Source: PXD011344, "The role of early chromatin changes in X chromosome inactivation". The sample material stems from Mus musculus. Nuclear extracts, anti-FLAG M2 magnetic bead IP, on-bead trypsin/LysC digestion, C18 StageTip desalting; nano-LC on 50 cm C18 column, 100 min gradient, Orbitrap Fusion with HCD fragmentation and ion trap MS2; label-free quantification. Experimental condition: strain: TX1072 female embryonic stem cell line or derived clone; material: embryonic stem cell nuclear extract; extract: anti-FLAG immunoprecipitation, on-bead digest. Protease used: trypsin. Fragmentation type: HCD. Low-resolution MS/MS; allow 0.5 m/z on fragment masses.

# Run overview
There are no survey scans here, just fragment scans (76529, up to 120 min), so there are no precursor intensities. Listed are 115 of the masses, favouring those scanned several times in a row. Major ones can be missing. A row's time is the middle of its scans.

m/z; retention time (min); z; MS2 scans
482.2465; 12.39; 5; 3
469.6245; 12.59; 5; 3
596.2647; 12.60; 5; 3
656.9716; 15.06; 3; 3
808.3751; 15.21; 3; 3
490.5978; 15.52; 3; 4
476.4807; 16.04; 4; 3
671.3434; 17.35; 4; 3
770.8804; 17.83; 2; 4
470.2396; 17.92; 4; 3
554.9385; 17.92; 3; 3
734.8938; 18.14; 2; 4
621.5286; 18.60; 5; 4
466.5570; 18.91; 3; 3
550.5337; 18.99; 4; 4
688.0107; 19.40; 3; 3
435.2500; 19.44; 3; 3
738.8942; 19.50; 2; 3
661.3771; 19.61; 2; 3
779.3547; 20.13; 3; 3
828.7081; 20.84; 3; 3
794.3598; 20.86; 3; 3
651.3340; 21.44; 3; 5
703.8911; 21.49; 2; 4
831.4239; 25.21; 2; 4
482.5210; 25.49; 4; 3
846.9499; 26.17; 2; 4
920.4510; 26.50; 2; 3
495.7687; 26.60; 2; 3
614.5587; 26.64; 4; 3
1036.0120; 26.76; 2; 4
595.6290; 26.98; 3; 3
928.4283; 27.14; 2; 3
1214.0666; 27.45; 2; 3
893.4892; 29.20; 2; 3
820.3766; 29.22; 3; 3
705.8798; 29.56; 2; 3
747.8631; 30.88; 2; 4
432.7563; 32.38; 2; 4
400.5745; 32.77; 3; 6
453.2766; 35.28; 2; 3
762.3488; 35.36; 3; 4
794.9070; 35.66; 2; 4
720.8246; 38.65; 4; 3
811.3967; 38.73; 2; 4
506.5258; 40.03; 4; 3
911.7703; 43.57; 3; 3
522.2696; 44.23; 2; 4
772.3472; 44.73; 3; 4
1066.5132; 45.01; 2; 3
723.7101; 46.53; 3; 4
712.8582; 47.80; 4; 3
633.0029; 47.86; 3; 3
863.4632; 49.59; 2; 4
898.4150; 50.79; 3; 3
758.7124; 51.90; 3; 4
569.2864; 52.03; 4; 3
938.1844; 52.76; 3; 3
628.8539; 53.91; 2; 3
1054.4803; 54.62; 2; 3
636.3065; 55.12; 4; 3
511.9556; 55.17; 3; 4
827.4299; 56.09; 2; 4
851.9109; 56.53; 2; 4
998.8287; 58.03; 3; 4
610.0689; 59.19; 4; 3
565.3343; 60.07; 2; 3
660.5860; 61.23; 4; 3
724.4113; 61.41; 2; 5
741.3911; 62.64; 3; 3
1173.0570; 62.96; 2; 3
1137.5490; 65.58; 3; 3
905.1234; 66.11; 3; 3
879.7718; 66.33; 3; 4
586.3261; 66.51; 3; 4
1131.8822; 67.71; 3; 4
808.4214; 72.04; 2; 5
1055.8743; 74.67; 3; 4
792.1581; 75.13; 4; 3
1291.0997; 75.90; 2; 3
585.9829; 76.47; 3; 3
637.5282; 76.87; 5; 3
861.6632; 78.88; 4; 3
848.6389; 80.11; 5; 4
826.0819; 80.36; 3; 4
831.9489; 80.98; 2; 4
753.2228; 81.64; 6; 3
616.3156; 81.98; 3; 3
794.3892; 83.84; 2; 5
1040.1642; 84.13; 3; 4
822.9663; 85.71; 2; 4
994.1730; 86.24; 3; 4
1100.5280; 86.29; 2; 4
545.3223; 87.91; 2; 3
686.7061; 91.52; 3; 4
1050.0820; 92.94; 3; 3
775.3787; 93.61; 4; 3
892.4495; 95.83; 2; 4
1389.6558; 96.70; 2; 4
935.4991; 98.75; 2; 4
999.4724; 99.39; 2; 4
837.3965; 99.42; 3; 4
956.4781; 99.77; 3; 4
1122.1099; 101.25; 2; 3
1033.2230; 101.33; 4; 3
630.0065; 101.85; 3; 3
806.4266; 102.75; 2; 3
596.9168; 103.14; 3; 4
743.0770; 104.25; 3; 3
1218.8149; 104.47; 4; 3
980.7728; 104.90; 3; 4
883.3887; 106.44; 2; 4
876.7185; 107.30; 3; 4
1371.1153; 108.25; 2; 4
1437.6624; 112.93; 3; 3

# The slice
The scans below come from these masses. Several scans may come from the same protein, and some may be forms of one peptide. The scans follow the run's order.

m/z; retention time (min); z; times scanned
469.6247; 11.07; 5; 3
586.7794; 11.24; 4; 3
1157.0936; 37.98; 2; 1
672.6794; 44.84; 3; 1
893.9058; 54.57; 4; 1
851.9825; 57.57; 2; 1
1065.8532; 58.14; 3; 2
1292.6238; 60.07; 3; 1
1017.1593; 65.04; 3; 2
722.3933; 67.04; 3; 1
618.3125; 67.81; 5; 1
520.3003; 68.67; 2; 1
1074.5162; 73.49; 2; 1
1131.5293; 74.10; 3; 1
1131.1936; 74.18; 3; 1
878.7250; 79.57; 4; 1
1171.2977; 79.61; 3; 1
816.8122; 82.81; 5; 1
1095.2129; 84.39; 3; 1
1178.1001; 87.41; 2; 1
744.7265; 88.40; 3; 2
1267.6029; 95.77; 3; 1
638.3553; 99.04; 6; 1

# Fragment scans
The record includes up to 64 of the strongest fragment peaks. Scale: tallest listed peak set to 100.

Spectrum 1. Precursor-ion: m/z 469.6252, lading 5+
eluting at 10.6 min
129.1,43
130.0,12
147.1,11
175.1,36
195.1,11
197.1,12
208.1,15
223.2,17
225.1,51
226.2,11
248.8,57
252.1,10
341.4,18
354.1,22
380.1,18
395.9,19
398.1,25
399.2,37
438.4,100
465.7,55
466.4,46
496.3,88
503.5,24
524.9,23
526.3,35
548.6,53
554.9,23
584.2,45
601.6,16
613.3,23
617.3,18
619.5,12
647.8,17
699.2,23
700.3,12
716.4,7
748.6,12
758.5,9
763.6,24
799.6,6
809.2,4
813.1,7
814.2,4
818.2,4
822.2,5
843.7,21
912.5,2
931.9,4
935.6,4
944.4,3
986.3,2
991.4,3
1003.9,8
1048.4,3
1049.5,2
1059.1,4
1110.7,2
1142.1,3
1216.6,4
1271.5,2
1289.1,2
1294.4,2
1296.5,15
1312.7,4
Identified fragments: y4 = 496.3, y4++ = 248.8, p-H2O^5 = 465.7, y15+++ = 548.6, b2 = 225.1, b17+++ = 584.2, y3 = 399.2, y1 = 175.1, y17+++ = 613.3, b3 = 354.1, b8++ = 380.1, b18+++ = 617.3, y11++ = 647.8, b2-NH3 = 208.1, y10++ = 619.5, a2 or b4-H2O++ = 197.1, y12++ = 716.4, y15++ = 822.2, y8 = 944.4
Candidate peptides: {"SHEGPGHGGPHGHRPHDVPSHR": "very high, 99%"}
Source protein: Serine/threonine-protein phosphatase 1 regulatory subunit 10 (Ppp1r10, Q80W00)

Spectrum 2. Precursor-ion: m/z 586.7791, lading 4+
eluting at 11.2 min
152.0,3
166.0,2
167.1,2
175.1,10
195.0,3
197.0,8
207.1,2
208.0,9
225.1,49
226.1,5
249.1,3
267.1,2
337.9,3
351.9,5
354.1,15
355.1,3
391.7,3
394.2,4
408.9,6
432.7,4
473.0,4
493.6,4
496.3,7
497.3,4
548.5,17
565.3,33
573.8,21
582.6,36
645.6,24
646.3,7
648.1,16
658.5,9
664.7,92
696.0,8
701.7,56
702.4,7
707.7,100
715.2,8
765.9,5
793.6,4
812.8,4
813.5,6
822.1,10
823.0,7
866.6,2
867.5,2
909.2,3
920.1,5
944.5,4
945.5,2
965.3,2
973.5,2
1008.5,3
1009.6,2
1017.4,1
Same neutral mass as scan 1, at another charge. Shared peaks include scan 1's b2, b3, y1, y4, y8, y11++, y15++ and y15+++.
Identified fragments: y20+++ = 707.7, y19+++ = 664.7, b2 = 225.1, p-H2O++++ = 582.6, b6 = 565.3, y18+++ = 645.6, y15+++ = 548.5, y11++ = 648.1, b3 = 354.1, y15++ = 822.1, y1 = 175.1, y19-H2O+++ = 658.5, y4 = 496.3, y14++ = 793.6, y8 = 944.5, b3 isotope = 355.1, y8 isotope = 945.5, b2-H2O = 207.1
Candidate peptides: {"SHEGPGHGGPHGHRPHDVPSHR": "very high, 99%"}
Source protein: Serine/threonine-protein phosphatase 1 regulatory subunit 10 (Ppp1r10, Q80W00)

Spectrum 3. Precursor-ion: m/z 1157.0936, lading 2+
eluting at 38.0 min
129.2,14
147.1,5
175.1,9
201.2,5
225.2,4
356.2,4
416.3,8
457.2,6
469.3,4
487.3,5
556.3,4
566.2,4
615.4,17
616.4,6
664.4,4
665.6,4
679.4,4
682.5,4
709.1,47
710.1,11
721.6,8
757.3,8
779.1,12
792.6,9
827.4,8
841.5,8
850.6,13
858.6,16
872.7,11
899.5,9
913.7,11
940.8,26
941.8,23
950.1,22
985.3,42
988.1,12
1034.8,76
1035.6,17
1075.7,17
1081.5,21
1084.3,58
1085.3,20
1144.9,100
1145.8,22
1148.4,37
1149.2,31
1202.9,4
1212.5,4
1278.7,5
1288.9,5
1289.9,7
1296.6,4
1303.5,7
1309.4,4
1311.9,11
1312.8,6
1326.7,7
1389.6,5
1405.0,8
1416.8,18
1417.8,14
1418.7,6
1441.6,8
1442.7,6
Identified fragments: b19++ = 1034.8, b20++ = 1084.3, b18++ = 985.3, p-H2O++ = 1148.4, y6 = 615.4, a1 or y1-H2O = 129.2, y9 = 872.7, b14++ = 792.6, b7 = 827.4, y4 = 416.3, b12 = 1441.6, b11 = 1326.7, y6 isotope = 616.4, b12 isotope = 1442.7, y1 = 147.1, y5 = 487.3, b6 = 664.4, y5-H2O = 469.3
Candidate peptides: {"RGFGFVYFQSHDAADKAAVVK": "very high, 99%"}
Source protein: Heterogeneous nuclear ribonucleoprotein A0 (Hnrnpa0, Q9CX86)

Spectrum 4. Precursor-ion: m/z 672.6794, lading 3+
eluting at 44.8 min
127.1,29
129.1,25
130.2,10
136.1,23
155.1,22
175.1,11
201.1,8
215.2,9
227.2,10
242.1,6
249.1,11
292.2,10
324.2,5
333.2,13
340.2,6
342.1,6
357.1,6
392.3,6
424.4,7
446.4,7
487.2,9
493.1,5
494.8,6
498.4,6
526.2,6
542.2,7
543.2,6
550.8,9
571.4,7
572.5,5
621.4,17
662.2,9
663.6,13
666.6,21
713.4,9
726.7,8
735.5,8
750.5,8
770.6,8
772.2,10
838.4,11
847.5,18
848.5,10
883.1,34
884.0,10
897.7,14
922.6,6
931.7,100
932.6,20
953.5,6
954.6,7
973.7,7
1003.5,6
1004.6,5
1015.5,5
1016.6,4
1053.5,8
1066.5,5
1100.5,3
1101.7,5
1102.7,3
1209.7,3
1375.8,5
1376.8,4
Identified fragments: y17++ = 931.7, y16++ = 883.1, a2 = 127.1, y1-H2O = 129.1, Y immonium = 136.1, b2 = 155.1, y8 = 847.5, y17+++ = 621.4, y6 = 663.6, y3++ or b4++ = 175.1, y8 isotope = 848.5, y7 = 750.5, y8++ = 424.4, y17-H2O++ = 922.6, y10 = 1003.5, b9-H2O++ = 498.4, y13 = 1375.8, y13 isotope = 1376.8
Candidate peptides: {"GPPPEYPFKGVPSQSVVCK": "very high, 99%"}
Source protein: Angiomotin (Amot, Q8VHG2)

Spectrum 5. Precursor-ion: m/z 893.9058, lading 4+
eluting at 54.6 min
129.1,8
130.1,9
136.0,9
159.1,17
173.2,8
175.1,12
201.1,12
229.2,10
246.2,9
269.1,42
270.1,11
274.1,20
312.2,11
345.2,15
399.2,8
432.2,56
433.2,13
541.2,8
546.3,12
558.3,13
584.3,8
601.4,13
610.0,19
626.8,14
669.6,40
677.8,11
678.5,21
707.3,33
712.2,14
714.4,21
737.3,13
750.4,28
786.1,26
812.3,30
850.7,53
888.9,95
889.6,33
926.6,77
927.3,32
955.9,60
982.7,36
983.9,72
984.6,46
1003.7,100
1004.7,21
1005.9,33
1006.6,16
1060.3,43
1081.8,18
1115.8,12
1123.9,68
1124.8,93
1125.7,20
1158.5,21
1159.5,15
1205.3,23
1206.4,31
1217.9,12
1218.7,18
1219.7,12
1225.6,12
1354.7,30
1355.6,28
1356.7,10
Identified fragments: p-H2O++++ = 888.9, b4 = 432.2, b18++ = 850.7, b7 = 707.3, y14-NH3 = 1354.7, y7 = 750.4, y14-NH3 isotope = 1355.6, b15++ = 714.4, b3 = 345.2, b4 isotope = 433.2, y1 = 175.1, b3++ = 173.2, b11++ = 541.2
Candidate peptides: {"TRSSSTSSSTVTSSAGSEQQNQSSSGSESTDKGSSR selected as M+3": "moderate, 65%"}
Source protein: RING1 and YY1-binding protein (Rybp, Q8CCI5), if the peptide is right

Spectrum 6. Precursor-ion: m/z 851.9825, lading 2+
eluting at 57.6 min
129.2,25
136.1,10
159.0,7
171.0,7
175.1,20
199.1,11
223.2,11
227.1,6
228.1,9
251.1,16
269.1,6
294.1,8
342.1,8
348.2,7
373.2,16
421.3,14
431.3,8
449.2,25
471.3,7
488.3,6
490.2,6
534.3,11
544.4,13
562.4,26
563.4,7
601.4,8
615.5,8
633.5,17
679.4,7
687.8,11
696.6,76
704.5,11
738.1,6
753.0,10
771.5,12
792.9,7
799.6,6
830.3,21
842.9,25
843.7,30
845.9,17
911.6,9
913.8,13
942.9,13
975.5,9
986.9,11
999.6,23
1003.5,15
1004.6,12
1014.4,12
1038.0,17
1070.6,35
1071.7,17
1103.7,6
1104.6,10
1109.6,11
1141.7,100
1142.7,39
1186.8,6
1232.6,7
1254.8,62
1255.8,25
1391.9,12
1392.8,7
Identified fragments: y11 = 1141.7, y13++ = 696.6, y12 = 1254.8, y11 isotope = 1142.7, y10 = 1070.6, b5 = 562.4, b4 = 449.2, p-H2O++ = 842.9, y12 isotope = 1255.8, y9 = 999.6, y1 = 175.1, y10 isotope = 1071.7, b6 = 633.5, y3 = 373.2, a4 = 421.3, b5-H2O = 544.4, y13 = 1391.9, y7 = 771.5, b2 = 199.1, b7 = 704.5, a5 = 534.3, y14++ = 753.0, y5 = 601.4, b3-H2O = 294.1, b6-H2O = 615.5, b4-H2O = 431.3, y13 isotope = 1392.8, b5 isotope = 563.4, a2 = 171.0, y4-NH3 = 471.3, y4 = 488.3
Candidate peptides: {"TPLHLAANNGILDVVR": "very high, 99%"}
Source protein: Death-associated protein kinase 1 (Dapk1, Q80YE7)

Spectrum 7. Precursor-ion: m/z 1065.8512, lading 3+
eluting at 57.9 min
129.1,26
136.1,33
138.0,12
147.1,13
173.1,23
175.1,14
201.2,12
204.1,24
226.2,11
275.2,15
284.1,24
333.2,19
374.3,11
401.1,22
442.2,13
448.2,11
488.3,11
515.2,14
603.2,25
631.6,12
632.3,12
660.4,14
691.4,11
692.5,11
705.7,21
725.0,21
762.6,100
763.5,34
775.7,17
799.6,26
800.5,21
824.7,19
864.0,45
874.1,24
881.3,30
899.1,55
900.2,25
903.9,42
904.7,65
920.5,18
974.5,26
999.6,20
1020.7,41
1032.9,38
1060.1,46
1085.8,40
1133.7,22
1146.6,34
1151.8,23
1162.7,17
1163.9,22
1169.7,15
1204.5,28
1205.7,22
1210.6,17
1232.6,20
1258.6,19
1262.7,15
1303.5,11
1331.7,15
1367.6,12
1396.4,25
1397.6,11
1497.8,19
Identified fragments: y10 = 1020.7, Y immonium = 136.1, b10 = 1204.5, y1-H2O = 129.1, b8 = 974.5, b10++ = 603.2, b14++ = 874.1, a2 = 173.1, y11 = 1133.7, y14++ = 725.0, y26++ = 1497.8, y15++ = 775.7, y2 = 275.2, y12 = 1262.7, y1 = 147.1, b2 = 201.2, b11 = 1367.6, b5 = 632.3, y3 = 374.3, y6 = 691.4
Candidate peptides: {"TVFRQENVDDYYDTGEELGSGQFAVVKK selected as M+1": "very high, 99%"}
Source protein: Death-associated protein kinase 1 (Dapk1, Q80YE7)

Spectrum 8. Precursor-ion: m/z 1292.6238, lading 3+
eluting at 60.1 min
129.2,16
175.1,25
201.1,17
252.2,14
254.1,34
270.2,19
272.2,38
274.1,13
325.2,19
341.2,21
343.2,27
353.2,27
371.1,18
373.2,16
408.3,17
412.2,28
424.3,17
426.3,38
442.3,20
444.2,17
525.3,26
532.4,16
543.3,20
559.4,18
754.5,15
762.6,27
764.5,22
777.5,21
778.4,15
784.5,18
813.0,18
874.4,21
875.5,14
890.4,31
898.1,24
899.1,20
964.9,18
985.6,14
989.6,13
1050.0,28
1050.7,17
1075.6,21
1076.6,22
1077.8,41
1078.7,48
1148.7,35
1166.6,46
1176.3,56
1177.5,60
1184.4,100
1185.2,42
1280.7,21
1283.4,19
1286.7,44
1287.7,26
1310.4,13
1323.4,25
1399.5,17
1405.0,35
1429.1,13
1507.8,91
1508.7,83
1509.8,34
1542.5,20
Identified fragments: b21++ = 1176.3, p-H2O+++ = 1286.7, y18++ = 1050.0, y13++ = 762.6, y1 = 175.1, b19++ = 1076.6, b23-H2O++ or y11-NH3 = 1280.7, y14++ = 813.0, b3 = 373.2, y4++ = 252.2, y8 = 985.6, b2 = 274.1
Candidate peptides: {"SWVNQMESQTGEASKLPYDVTPEQALSHEEVKTR selected as M+1": "high, 90%"}
Source protein: Ras GTPase-activating-like protein IQGAP1 (Iqgap1, Q9JKF1)

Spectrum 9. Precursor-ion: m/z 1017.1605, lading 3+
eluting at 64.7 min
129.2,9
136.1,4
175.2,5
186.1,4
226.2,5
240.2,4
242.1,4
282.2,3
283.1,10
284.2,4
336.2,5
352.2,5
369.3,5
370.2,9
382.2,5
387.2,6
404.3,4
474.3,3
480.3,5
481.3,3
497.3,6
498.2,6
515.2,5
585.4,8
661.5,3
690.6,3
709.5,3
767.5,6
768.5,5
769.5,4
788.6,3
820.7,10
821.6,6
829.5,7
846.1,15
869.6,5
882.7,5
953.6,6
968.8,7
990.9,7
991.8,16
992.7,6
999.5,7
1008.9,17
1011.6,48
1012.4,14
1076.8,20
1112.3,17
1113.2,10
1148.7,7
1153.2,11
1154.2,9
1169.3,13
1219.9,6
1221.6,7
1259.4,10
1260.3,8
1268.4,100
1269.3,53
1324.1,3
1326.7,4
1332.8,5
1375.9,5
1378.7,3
Identified fragments: y22++ = 1268.4, p-H2O+++ = 1011.6, y18++ = 1076.8, y19++ = 1112.3, y22+++ or y6 = 846.1, y20++ = 1169.3, b12-H2O or y22-H2O++ = 1259.4, b3-NH3 = 283.1, b4-NH3 = 370.2, y21++ = 1219.9, b5-NH3 = 498.2, b15++ = 767.5, b4 = 387.2, b5-H2O = 497.3, y1 = 175.2, y24++ = 1375.9, b5 = 515.2, y7++ = 480.3, Y immonium = 136.1, b2 = 186.1, b3-H2O = 282.2
Candidate peptides: {"QGNSQPTNASEYNAAALMELLREKEER": "very high, 99%"}
Source protein: Angiomotin (Amot, Q8VHG2)

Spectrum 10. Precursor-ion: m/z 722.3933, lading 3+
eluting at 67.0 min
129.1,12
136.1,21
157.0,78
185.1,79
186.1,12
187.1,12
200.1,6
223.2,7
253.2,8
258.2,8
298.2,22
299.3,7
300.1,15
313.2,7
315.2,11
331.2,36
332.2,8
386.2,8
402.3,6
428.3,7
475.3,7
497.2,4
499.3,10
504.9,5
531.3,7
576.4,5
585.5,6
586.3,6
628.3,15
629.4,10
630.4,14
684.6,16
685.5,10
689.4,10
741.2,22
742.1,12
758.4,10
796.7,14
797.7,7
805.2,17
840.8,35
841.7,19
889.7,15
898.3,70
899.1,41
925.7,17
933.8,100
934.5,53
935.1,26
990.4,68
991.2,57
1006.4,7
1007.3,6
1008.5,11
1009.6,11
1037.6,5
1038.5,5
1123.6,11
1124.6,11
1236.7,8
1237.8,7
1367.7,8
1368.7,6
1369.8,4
Identified fragments: none made
Candidate peptides: unassigned

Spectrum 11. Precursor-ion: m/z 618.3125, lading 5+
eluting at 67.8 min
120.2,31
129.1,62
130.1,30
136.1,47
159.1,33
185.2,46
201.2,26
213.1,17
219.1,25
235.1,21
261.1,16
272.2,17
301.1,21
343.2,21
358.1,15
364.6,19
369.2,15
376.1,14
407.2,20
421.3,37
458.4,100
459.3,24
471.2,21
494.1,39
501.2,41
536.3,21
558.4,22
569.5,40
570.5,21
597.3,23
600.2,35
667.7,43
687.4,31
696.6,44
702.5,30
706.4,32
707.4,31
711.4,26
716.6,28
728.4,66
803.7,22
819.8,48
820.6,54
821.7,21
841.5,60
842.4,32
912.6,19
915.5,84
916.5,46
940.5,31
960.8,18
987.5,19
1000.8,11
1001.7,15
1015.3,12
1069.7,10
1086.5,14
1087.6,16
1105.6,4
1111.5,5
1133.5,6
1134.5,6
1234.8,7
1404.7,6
Identified fragments: y7++ = 458.4, y7 = 915.5, b6 = 728.4, b7 = 841.5, b2++ = 136.1, y7 isotope = 916.5, y17+++ = 667.7, y3 = 421.3, b5 = 600.2, b8 = 940.5, F immonium = 120.2, y5 = 687.4, y4 = 558.4, b4 = 471.2, b6++ = 364.6, a8 = 912.6, b9 = 1087.6, y12 = 1404.7, y9 = 1133.5
Candidate peptides: {"NREAEQLVFPLEKEPSSFAPMEHVFR": "very high, 99%"}
Source protein: U3 small nucleolar RNA-associated protein 14 homolog A (Utp14a, Q640M1)

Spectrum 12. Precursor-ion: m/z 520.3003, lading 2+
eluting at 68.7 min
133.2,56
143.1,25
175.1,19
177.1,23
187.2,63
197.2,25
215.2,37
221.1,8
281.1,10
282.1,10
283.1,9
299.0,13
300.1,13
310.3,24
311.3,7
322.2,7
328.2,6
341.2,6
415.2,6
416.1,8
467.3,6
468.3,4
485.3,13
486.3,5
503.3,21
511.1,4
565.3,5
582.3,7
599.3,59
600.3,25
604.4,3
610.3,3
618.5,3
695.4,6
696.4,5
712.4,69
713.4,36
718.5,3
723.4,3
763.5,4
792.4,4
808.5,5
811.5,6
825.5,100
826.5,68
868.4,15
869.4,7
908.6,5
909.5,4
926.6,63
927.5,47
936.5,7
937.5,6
Identified fragments: y6 = 825.5, y5 = 712.4, y6 isotope = 826.5, y7 = 926.6, a2 = 187.2, y4 = 599.3, y7 isotope = 927.5, b2 = 215.2, y5 isotope = 713.4, b2-H2O = 197.2, y4 isotope = 600.3, b3-H2O = 310.3, y1 = 175.1, y4++ or a3 = 300.1, y3 = 485.3, y2 = 322.2, y4-NH3 = 582.3, y3-H2O = 467.3, b3 = 328.2, y5-NH3 = 695.4, y3 isotope = 486.3, y6-NH3 = 808.5, y7-H2O = 908.6, b6 = 718.5
Candidate peptides: {"ITLLNYFR": "very high, 99%"}
Source protein: Serine/threonine-protein kinase PLK1 (Plk1, Q07832)

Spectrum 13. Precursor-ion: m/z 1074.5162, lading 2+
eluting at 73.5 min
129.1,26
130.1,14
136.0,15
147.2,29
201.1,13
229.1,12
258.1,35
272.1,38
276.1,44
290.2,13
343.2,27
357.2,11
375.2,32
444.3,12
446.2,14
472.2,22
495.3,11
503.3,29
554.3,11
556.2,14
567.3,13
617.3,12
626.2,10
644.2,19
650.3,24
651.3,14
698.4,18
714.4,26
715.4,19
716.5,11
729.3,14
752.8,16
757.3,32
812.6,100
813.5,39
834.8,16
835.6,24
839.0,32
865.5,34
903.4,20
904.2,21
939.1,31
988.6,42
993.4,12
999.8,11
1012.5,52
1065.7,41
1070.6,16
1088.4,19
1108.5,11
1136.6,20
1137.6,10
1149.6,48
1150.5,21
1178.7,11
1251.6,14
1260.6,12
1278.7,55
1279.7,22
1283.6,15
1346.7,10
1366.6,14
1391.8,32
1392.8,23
Identified fragments: y11 = 1278.7, y9 = 1012.5, y10 = 1149.6, y2 = 276.1, y18++ = 988.6, p-H2O++ = 1065.7, b3 = 272.1, y2-H2O = 258.1, y8 = 865.5, y3 = 375.2, y12 = 1391.8, b8 = 757.3, y15++ = 839.0, y17++ = 939.1, y1 = 147.2, y5 = 503.3, b4 = 343.2, y1-H2O = 129.1, y6 = 650.3, y12 isotope = 1392.8, y11 isotope = 1279.7, b5 = 472.2, y10 isotope = 1150.5, b11 = 1136.6, y16++ = 903.4, b7 = 644.2, b12 = 1283.6, y4 = 446.2, a8 = 729.3, a5 = 444.3, y11-H2O = 1260.6, y3-H2O = 357.2, a11 = 1108.5, b11 isotope = 1137.6, b7-H2O = 626.2
Candidate peptides: {"GDVAEGDLIEHFSQFGAVEK": "very high, 99%"}
Source protein: Heterogeneous nuclear ribonucleoprotein A0 (Hnrnpa0, Q9CX86)

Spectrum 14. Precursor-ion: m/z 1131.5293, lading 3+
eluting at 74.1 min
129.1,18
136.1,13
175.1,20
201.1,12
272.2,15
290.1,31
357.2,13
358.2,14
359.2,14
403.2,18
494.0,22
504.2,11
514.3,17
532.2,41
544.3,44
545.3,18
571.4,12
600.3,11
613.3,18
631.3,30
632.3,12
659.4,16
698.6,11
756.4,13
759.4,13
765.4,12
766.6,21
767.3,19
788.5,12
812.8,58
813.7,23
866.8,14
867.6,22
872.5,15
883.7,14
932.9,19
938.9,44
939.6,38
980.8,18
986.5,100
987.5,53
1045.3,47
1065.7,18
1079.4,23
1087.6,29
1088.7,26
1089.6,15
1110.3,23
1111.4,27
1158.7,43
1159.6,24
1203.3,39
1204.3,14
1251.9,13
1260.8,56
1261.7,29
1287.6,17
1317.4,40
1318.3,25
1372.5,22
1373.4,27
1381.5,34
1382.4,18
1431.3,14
Identified fragments: y9 = 986.5, y19++ = 1045.3, y5 = 544.3, y11 = 1158.7, b5 = 532.2, y24++ = 1317.4, y25++ = 1381.5, b3 = 290.1, b6 = 631.3, y10 = 1087.6, y11 isotope = 1159.6, y9++ = 494.0, y1 or b2 = 175.1, y17++ = 932.9, b4 = 403.2, b6-H2O = 613.3, y5 isotope = 545.3, y12 = 1287.6, b5-H2O = 514.3, y6 = 659.4, b3-H2O = 272.2, b8 = 872.5, y26++ = 1431.3, y16++ = 866.8, b7 = 759.4, b6 isotope = 632.3, y7 = 788.5, b14++ = 765.4, a5 = 504.2
Candidate peptides: {"SSDLEVQLDAN[+0.9840]MKPMPFNSEATPTEDGAQLR": "moderate, 80%", "SSDLEVQLDANMKPMPFNSEATPTEDGAQLR selected as M+1": "very low, 10%"}
Source protein: FAST kinase domain-containing protein 5, mitochondrial (Fastkd5, Q7TMV3)

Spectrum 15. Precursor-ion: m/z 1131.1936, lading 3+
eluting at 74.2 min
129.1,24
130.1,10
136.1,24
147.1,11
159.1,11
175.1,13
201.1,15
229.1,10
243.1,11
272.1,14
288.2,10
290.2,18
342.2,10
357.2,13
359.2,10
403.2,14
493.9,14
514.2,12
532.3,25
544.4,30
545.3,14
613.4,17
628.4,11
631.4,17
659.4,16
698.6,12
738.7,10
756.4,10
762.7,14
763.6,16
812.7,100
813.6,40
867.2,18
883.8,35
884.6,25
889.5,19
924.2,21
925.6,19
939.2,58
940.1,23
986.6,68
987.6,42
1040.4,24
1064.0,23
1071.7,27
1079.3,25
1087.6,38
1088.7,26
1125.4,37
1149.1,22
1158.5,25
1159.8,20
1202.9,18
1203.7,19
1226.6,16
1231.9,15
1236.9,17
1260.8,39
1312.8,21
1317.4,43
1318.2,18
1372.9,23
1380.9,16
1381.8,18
Identified fragments: y9 = 986.6, y24++ = 1317.4, y23++ = 1260.8, y10 = 1087.6, p-H2O+++ = 1125.4, y5 = 544.4, y10 isotope = 1088.7, b5 = 532.3, y11 or y21-H2O++ = 1158.5, y8 = 889.5, b3 = 290.2, y16++ = 867.2, b6-H2O = 613.4, b6 = 631.4, y6 = 659.4, y9++ = 493.9, y5 isotope = 545.3, b4 = 403.2, b2 or y1 = 175.1, b5-H2O = 514.2, a2 = 147.1, y2 = 288.2
Candidate peptides: {"SSDLEVQLDANMKPMPFNSEATPTEDGAQLR": "very high, 99%"}
Source protein: FAST kinase domain-containing protein 5, mitochondrial (Fastkd5, Q7TMV3)

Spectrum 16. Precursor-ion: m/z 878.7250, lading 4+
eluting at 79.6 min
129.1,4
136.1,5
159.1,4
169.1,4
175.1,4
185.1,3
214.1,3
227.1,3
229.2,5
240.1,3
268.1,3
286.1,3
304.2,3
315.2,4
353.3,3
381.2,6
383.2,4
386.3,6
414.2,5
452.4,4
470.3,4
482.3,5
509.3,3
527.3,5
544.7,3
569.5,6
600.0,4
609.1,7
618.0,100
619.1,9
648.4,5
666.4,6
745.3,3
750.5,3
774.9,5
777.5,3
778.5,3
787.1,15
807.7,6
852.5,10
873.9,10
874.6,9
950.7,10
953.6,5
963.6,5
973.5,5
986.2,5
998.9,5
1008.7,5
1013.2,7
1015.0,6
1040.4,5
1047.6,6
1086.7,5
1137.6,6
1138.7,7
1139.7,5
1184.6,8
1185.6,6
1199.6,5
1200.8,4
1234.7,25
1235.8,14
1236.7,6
Identified fragments: y12++ = 618.0, y12 = 1234.7, y12 isotope = 1235.8, y19++ = 950.7, y8 = 852.5, p-H2O++++ = 874.6, y11 = 1137.6, y9 = 953.6, Y immonium = 136.1, b6 = 527.3, b5 = 414.2, b4 = 315.2, y1-H2O = 129.1, b3-H2O = 240.1, b6-H2O = 509.3
Candidate peptides: {"GSLGVLLGGDYRVEPVPSTPSPVPPSTPLLSAHSK": "high, 90%"}
Source protein: Angiomotin (Amot, Q8VHG2)

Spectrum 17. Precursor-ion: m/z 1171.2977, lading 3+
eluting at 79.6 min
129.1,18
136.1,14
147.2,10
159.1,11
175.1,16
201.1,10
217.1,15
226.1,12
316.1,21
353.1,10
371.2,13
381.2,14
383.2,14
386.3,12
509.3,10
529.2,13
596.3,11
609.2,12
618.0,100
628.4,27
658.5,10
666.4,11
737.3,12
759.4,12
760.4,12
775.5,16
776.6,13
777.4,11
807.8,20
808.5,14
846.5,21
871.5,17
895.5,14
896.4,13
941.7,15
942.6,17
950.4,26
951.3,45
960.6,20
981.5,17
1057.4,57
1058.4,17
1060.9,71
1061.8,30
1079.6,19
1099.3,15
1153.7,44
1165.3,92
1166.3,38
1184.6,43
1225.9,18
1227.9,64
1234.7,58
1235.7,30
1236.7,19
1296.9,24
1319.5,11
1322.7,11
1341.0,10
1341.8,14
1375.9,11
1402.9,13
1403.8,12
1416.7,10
Same neutral mass as scan 16, in a different charge state and at about the same time. Recurring here: scan 16's y12, y12++ and y19++.
Identified fragments: y12++ = 618.0, p-H2O+++ = 1165.3, b25-H2O++ = 1227.9, y12 = 1234.7, y23-H2O++ = 1153.7, y12 isotope = 1235.7, y19++ = 950.4, b17-H2O++ = 846.5, y1-H2O = 129.1, y2-NH3 = 217.1, Y immonium = 136.1, y3 = 371.2, y5 = 529.2, y15++ = 759.4, a5 = 386.3, b6-H2O = 509.3, y3-H2O = 353.1, b14 = 1416.7, y1 = 147.2
Candidate peptides: {"GSLGVLLGGDYRVEPVPSTPSPVPPSTPLLSAHSK": "high, 90%"}
Source protein: Angiomotin (Amot, Q8VHG2)

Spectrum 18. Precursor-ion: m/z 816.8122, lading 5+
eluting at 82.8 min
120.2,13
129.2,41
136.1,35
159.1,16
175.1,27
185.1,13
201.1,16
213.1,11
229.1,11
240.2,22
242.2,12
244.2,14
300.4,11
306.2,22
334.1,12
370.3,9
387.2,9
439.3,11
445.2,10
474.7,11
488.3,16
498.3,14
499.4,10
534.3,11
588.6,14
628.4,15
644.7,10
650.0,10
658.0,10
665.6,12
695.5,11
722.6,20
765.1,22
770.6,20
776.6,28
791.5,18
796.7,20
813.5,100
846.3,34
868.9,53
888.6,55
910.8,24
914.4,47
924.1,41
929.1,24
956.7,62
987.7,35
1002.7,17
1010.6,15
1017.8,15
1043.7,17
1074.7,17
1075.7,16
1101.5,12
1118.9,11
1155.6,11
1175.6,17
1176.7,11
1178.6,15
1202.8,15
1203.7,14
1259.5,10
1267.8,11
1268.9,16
Identified fragments: y8 = 888.6, y9 = 987.7, y1 = 175.1, b16++ = 929.1, y11 = 1175.6, y10 = 1074.7, y19++ = 1043.7, y4 = 488.3, b21-H2O++ = 1202.8, b4-H2O = 498.3, y11++ = 588.6, y11 isotope = 1176.7, b6-NH3 = 695.5, b22-H2O++ or b34+++ = 1259.5, b3 = 387.2, b3-NH3 = 370.3
Candidate peptides: {"EKEEPVVRETNEAIECHLSDLLQQLTSVNASKPSER selected as M+1": "low, 60%", "EKEEPVVRETN[+0.9840]EAIECHLSDLLQQLTSVNASKPSER": "very low, 20%"}
Source protein: Serine/threonine-protein kinase PLK1 (Plk1, Q07832), if the peptide is right

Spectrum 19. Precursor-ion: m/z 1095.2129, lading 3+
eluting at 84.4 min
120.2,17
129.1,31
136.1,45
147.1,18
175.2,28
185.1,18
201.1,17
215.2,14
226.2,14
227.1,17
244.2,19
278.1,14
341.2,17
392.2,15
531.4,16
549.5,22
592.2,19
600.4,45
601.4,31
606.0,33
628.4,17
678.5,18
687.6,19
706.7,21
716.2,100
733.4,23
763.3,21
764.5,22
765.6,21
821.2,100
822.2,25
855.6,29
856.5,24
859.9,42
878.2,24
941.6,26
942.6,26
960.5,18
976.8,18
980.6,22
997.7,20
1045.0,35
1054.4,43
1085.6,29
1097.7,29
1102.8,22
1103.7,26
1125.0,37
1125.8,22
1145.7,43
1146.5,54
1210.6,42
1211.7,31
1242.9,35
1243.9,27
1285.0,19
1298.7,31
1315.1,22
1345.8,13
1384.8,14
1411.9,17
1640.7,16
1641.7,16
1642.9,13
Identified fragments: b14++ = 716.2, y15++ = 821.2, Y immonium = 136.1, b12 = 1210.6, b12++ = 606.0, y1-H2O = 129.1, b11 = 1097.7, b9 = 941.6, y7 = 733.4, b11++ = 549.5, b13++ = 687.6, y1 = 147.1, y2-NH3 = 201.1, y5 = 531.4, y15 = 1640.7, y15 isotope = 1641.7, b2 = 215.2, a13 = 1345.8
Candidate peptides: {"TLSALRSPDVGLYGVIPECGETYQSDLAEAK selected as M+1": "high, 90%"}
Source protein: Ras GTPase-activating-like protein IQGAP1 (Iqgap1, Q9JKF1)

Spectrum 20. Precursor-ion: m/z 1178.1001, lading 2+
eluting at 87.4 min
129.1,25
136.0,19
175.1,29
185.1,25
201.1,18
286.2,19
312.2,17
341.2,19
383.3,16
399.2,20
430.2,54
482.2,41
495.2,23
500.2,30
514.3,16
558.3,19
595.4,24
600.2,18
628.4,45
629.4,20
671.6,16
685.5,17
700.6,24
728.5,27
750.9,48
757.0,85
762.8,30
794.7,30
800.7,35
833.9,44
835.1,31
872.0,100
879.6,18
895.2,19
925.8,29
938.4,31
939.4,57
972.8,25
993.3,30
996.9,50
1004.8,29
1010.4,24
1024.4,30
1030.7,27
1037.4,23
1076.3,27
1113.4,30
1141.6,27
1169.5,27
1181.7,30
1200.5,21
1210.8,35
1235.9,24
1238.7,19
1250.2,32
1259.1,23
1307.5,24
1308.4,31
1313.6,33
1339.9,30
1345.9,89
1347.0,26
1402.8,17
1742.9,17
Identified fragments: y16++ = 872.0, y12 = 1345.9, y4 = 430.2, b5-H2O = 482.2, y14++ = 794.7, b5 = 500.2, y1 = 175.1, y10 = 1030.7, y12 isotope = 1347.0, b10 = 1010.4, b6-H2O = 595.4, b4 = 399.2, b3 = 286.2, y5 = 558.3, y13 = 1402.8, y16 = 1742.9, y6 = 671.6
Candidate peptides: {"AVDLTLPGWGEWGGMNLKPSAR": "very high, 99%"}
Source protein: U3 small nucleolar RNA-associated protein 14 homolog A (Utp14a, Q640M1)

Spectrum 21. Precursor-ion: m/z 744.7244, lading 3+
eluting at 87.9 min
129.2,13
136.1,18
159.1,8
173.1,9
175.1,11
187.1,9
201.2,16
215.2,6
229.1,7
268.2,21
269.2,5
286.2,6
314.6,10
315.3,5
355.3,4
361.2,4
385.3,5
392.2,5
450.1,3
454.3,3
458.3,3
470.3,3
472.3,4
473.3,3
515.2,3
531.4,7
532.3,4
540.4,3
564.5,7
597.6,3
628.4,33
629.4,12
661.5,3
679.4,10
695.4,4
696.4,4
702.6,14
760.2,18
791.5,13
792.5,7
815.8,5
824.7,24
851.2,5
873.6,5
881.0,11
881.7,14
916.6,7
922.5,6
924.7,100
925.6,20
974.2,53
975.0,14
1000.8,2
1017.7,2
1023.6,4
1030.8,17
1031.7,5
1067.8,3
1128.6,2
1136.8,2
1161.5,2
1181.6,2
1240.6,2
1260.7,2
Identified fragments: y15++ = 924.7, y16++ = 974.2, y10++ = 628.4, y13++ = 824.7, b3-H2O = 268.2, y12++ = 760.2, y17++ = 1030.8, y11++ = 702.6, y1 = 175.1, y14++ = 881.0, b2 = 173.1, y9++ = 564.5, b4 = 385.3, b7-H2O = 696.4, b5 = 472.3, b12++ = 695.4, y4-H2O = 470.3, b5-H2O = 454.3
Candidate peptides: {"ATIVSLEDFEQRLNQAIER": "very high, 99%"}
Source protein: Nuclear distribution protein nudE-like 1 (Ndel1, Q9ERR1)

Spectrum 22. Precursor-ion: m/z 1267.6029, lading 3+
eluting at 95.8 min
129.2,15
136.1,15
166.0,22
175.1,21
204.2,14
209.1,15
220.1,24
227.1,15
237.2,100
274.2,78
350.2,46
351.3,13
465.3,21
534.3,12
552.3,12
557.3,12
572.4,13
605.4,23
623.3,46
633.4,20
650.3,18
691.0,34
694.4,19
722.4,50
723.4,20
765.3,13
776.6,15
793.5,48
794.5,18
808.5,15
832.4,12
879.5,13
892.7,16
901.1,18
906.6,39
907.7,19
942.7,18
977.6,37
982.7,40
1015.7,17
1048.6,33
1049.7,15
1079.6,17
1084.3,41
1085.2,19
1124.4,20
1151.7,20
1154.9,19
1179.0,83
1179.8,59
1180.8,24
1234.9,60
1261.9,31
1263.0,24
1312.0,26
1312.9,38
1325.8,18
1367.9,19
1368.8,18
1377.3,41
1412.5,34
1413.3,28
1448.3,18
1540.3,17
Identified fragments: b2 = 237.2, y2 = 274.2, y33+++ = 1234.9, b7 = 722.4, b8 = 793.5, b3 = 350.2, b6 = 623.3, y29+++ = 1084.3, y23++ = 1377.3, b9 = 906.6, y22++ = 1312.9, b10 = 977.6, y11++ = 691.0, y24++ = 1412.5, b11 or y17++ = 1048.6, b6-H2O = 605.4, y1 = 175.1, b4 = 465.3, b7 isotope = 723.4, a7 = 694.4, b9 isotope = 907.7, y25++ = 1448.3, b8 isotope = 794.5, y27++ = 1540.3, a2 = 209.1, b3 isotope = 351.3, b5 = 552.3, b5-H2O = 534.3
Candidate peptides: {"VHLDSAVALAAESPVNMMPWQ[+0.9840]GDTNNMIDRFDVR": "very low, 35%", "VHLDSAVALAAESPVN[+0.9840]MMPWQGDTNNMIDRFDVR": "very low, 20%", "VHLDSAVALAAESPVNMMPWQGDTNN[+0.9840]MIDRFDVR": "very low, 10%", "VHLDSAVALAAESPVNMMPWQGDTN[+0.9840]NMIDRFDVR": "very low, 10%"}
Source protein: CLK4-associating serine/arginine rich protein (Clasrp, Q8CFC7), if the peptide is right

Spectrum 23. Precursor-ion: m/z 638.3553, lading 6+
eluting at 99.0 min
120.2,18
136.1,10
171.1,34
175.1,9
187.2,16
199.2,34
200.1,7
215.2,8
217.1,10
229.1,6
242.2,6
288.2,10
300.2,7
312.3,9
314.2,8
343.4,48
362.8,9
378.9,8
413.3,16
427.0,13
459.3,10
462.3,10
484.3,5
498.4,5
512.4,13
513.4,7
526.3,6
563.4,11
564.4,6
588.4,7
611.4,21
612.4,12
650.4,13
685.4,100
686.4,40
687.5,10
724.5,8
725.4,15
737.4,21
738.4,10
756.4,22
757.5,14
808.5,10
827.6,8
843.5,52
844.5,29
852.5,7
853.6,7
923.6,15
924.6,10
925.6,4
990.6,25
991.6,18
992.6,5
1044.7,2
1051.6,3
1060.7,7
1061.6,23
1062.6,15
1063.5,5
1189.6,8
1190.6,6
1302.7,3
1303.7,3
Identified fragments: none made
Candidate peptides: no confident match

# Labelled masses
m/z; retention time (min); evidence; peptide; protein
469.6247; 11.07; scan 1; SHEGPGHGGPHGHRPHDVPSHR; Ppp1r10
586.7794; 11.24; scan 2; SHEGPGHGGPHGHRPHDVPSHR; Ppp1r10
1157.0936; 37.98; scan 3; RGFGFVYFQSHDAADKAAVVK; Hnrnpa0
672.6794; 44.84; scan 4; GPPPEYPFKGVPSQSVVCK; Amot
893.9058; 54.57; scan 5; TRSSSTSSSTVTSSAGSEQQNQSSSGSESTDKGSSR selected as M+3 (uncertain); Rybp, if the peptide is right
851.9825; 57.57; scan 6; TPLHLAANNGILDVVR; Dapk1
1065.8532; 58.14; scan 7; TVFRQENVDDYYDTGEELGSGQFAVVKK selected as M+1; Dapk1
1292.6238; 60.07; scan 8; SWVNQMESQTGEASKLPYDVTPEQALSHEEVKTR selected as M+1; Iqgap1
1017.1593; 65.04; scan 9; QGNSQPTNASEYNAAALMELLREKEER; Amot
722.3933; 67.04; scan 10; no label; -
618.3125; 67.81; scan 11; NREAEQLVFPLEKEPSSFAPMEHVFR; Utp14a
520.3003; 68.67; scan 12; ITLLNYFR; Plk1
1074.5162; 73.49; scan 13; GDVAEGDLIEHFSQFGAVEK; Hnrnpa0
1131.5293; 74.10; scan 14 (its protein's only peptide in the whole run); SSDLEVQLDAN[+0.9840]MKPMPFNSEATPTEDGAQLR (modification uncertain); Fastkd5 (rests on one peptide)
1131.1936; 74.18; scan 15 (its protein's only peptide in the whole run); SSDLEVQLDANMKPMPFNSEATPTEDGAQLR; Fastkd5 (rests on one peptide)
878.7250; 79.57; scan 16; GSLGVLLGGDYRVEPVPSTPSPVPPSTPLLSAHSK; Amot
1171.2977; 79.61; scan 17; GSLGVLLGGDYRVEPVPSTPSPVPPSTPLLSAHSK; Amot
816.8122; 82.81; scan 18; EKEEPVVRETNEAIECHLSDLLQQLTSVNASKPSER selected as M+1 (uncertain); Plk1, if the peptide is right
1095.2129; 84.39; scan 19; TLSALRSPDVGLYGVIPECGETYQSDLAEAK selected as M+1; Iqgap1
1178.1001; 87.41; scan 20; AVDLTLPGWGEWGGMNLKPSAR; Utp14a
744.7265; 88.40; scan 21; ATIVSLEDFEQRLNQAIER; Ndel1
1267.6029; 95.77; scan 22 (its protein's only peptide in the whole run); VHLDSAVALAAESPVNMMPWQ[+0.9840]GDTNNMIDRFDVR (only a guess); Clasrp, if the peptide is right (rests on one peptide)
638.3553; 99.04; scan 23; no label; -

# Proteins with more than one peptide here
- Scans 3 and 13: 2 peptides of Heterogeneous nuclear ribonucleoprotein A0 (Hnrnpa0, Q9CX86). These scans cover residues 107-126 and 139-159 of its 305 residues.
- Scans 4, 9, 16 and 17: 3 peptides of Angiomotin (Amot, Q8VHG2). These scans cover residues 238-256, 623-649 and 801-835 of its 1126 residues.
- Scans 6 and 7: 2 peptides of Death-associated protein kinase 1 (Dapk1, Q80YE7). These scans cover residues 2-29 and 612-627 of its 1442 residues.
- Scans 8 and 19: 2 peptides of Ras GTPase-activating-like protein IQGAP1 (Iqgap1, Q9JKF1). These scans cover residues 642-672 and 1097-1130 of its 1657 residues.
- Scans 11 and 20: 2 peptides of U3 small nucleolar RNA-associated protein 14 homolog A (Utp14a, Q640M1). These scans cover residues 151-176 and 620-641 of its 767 residues.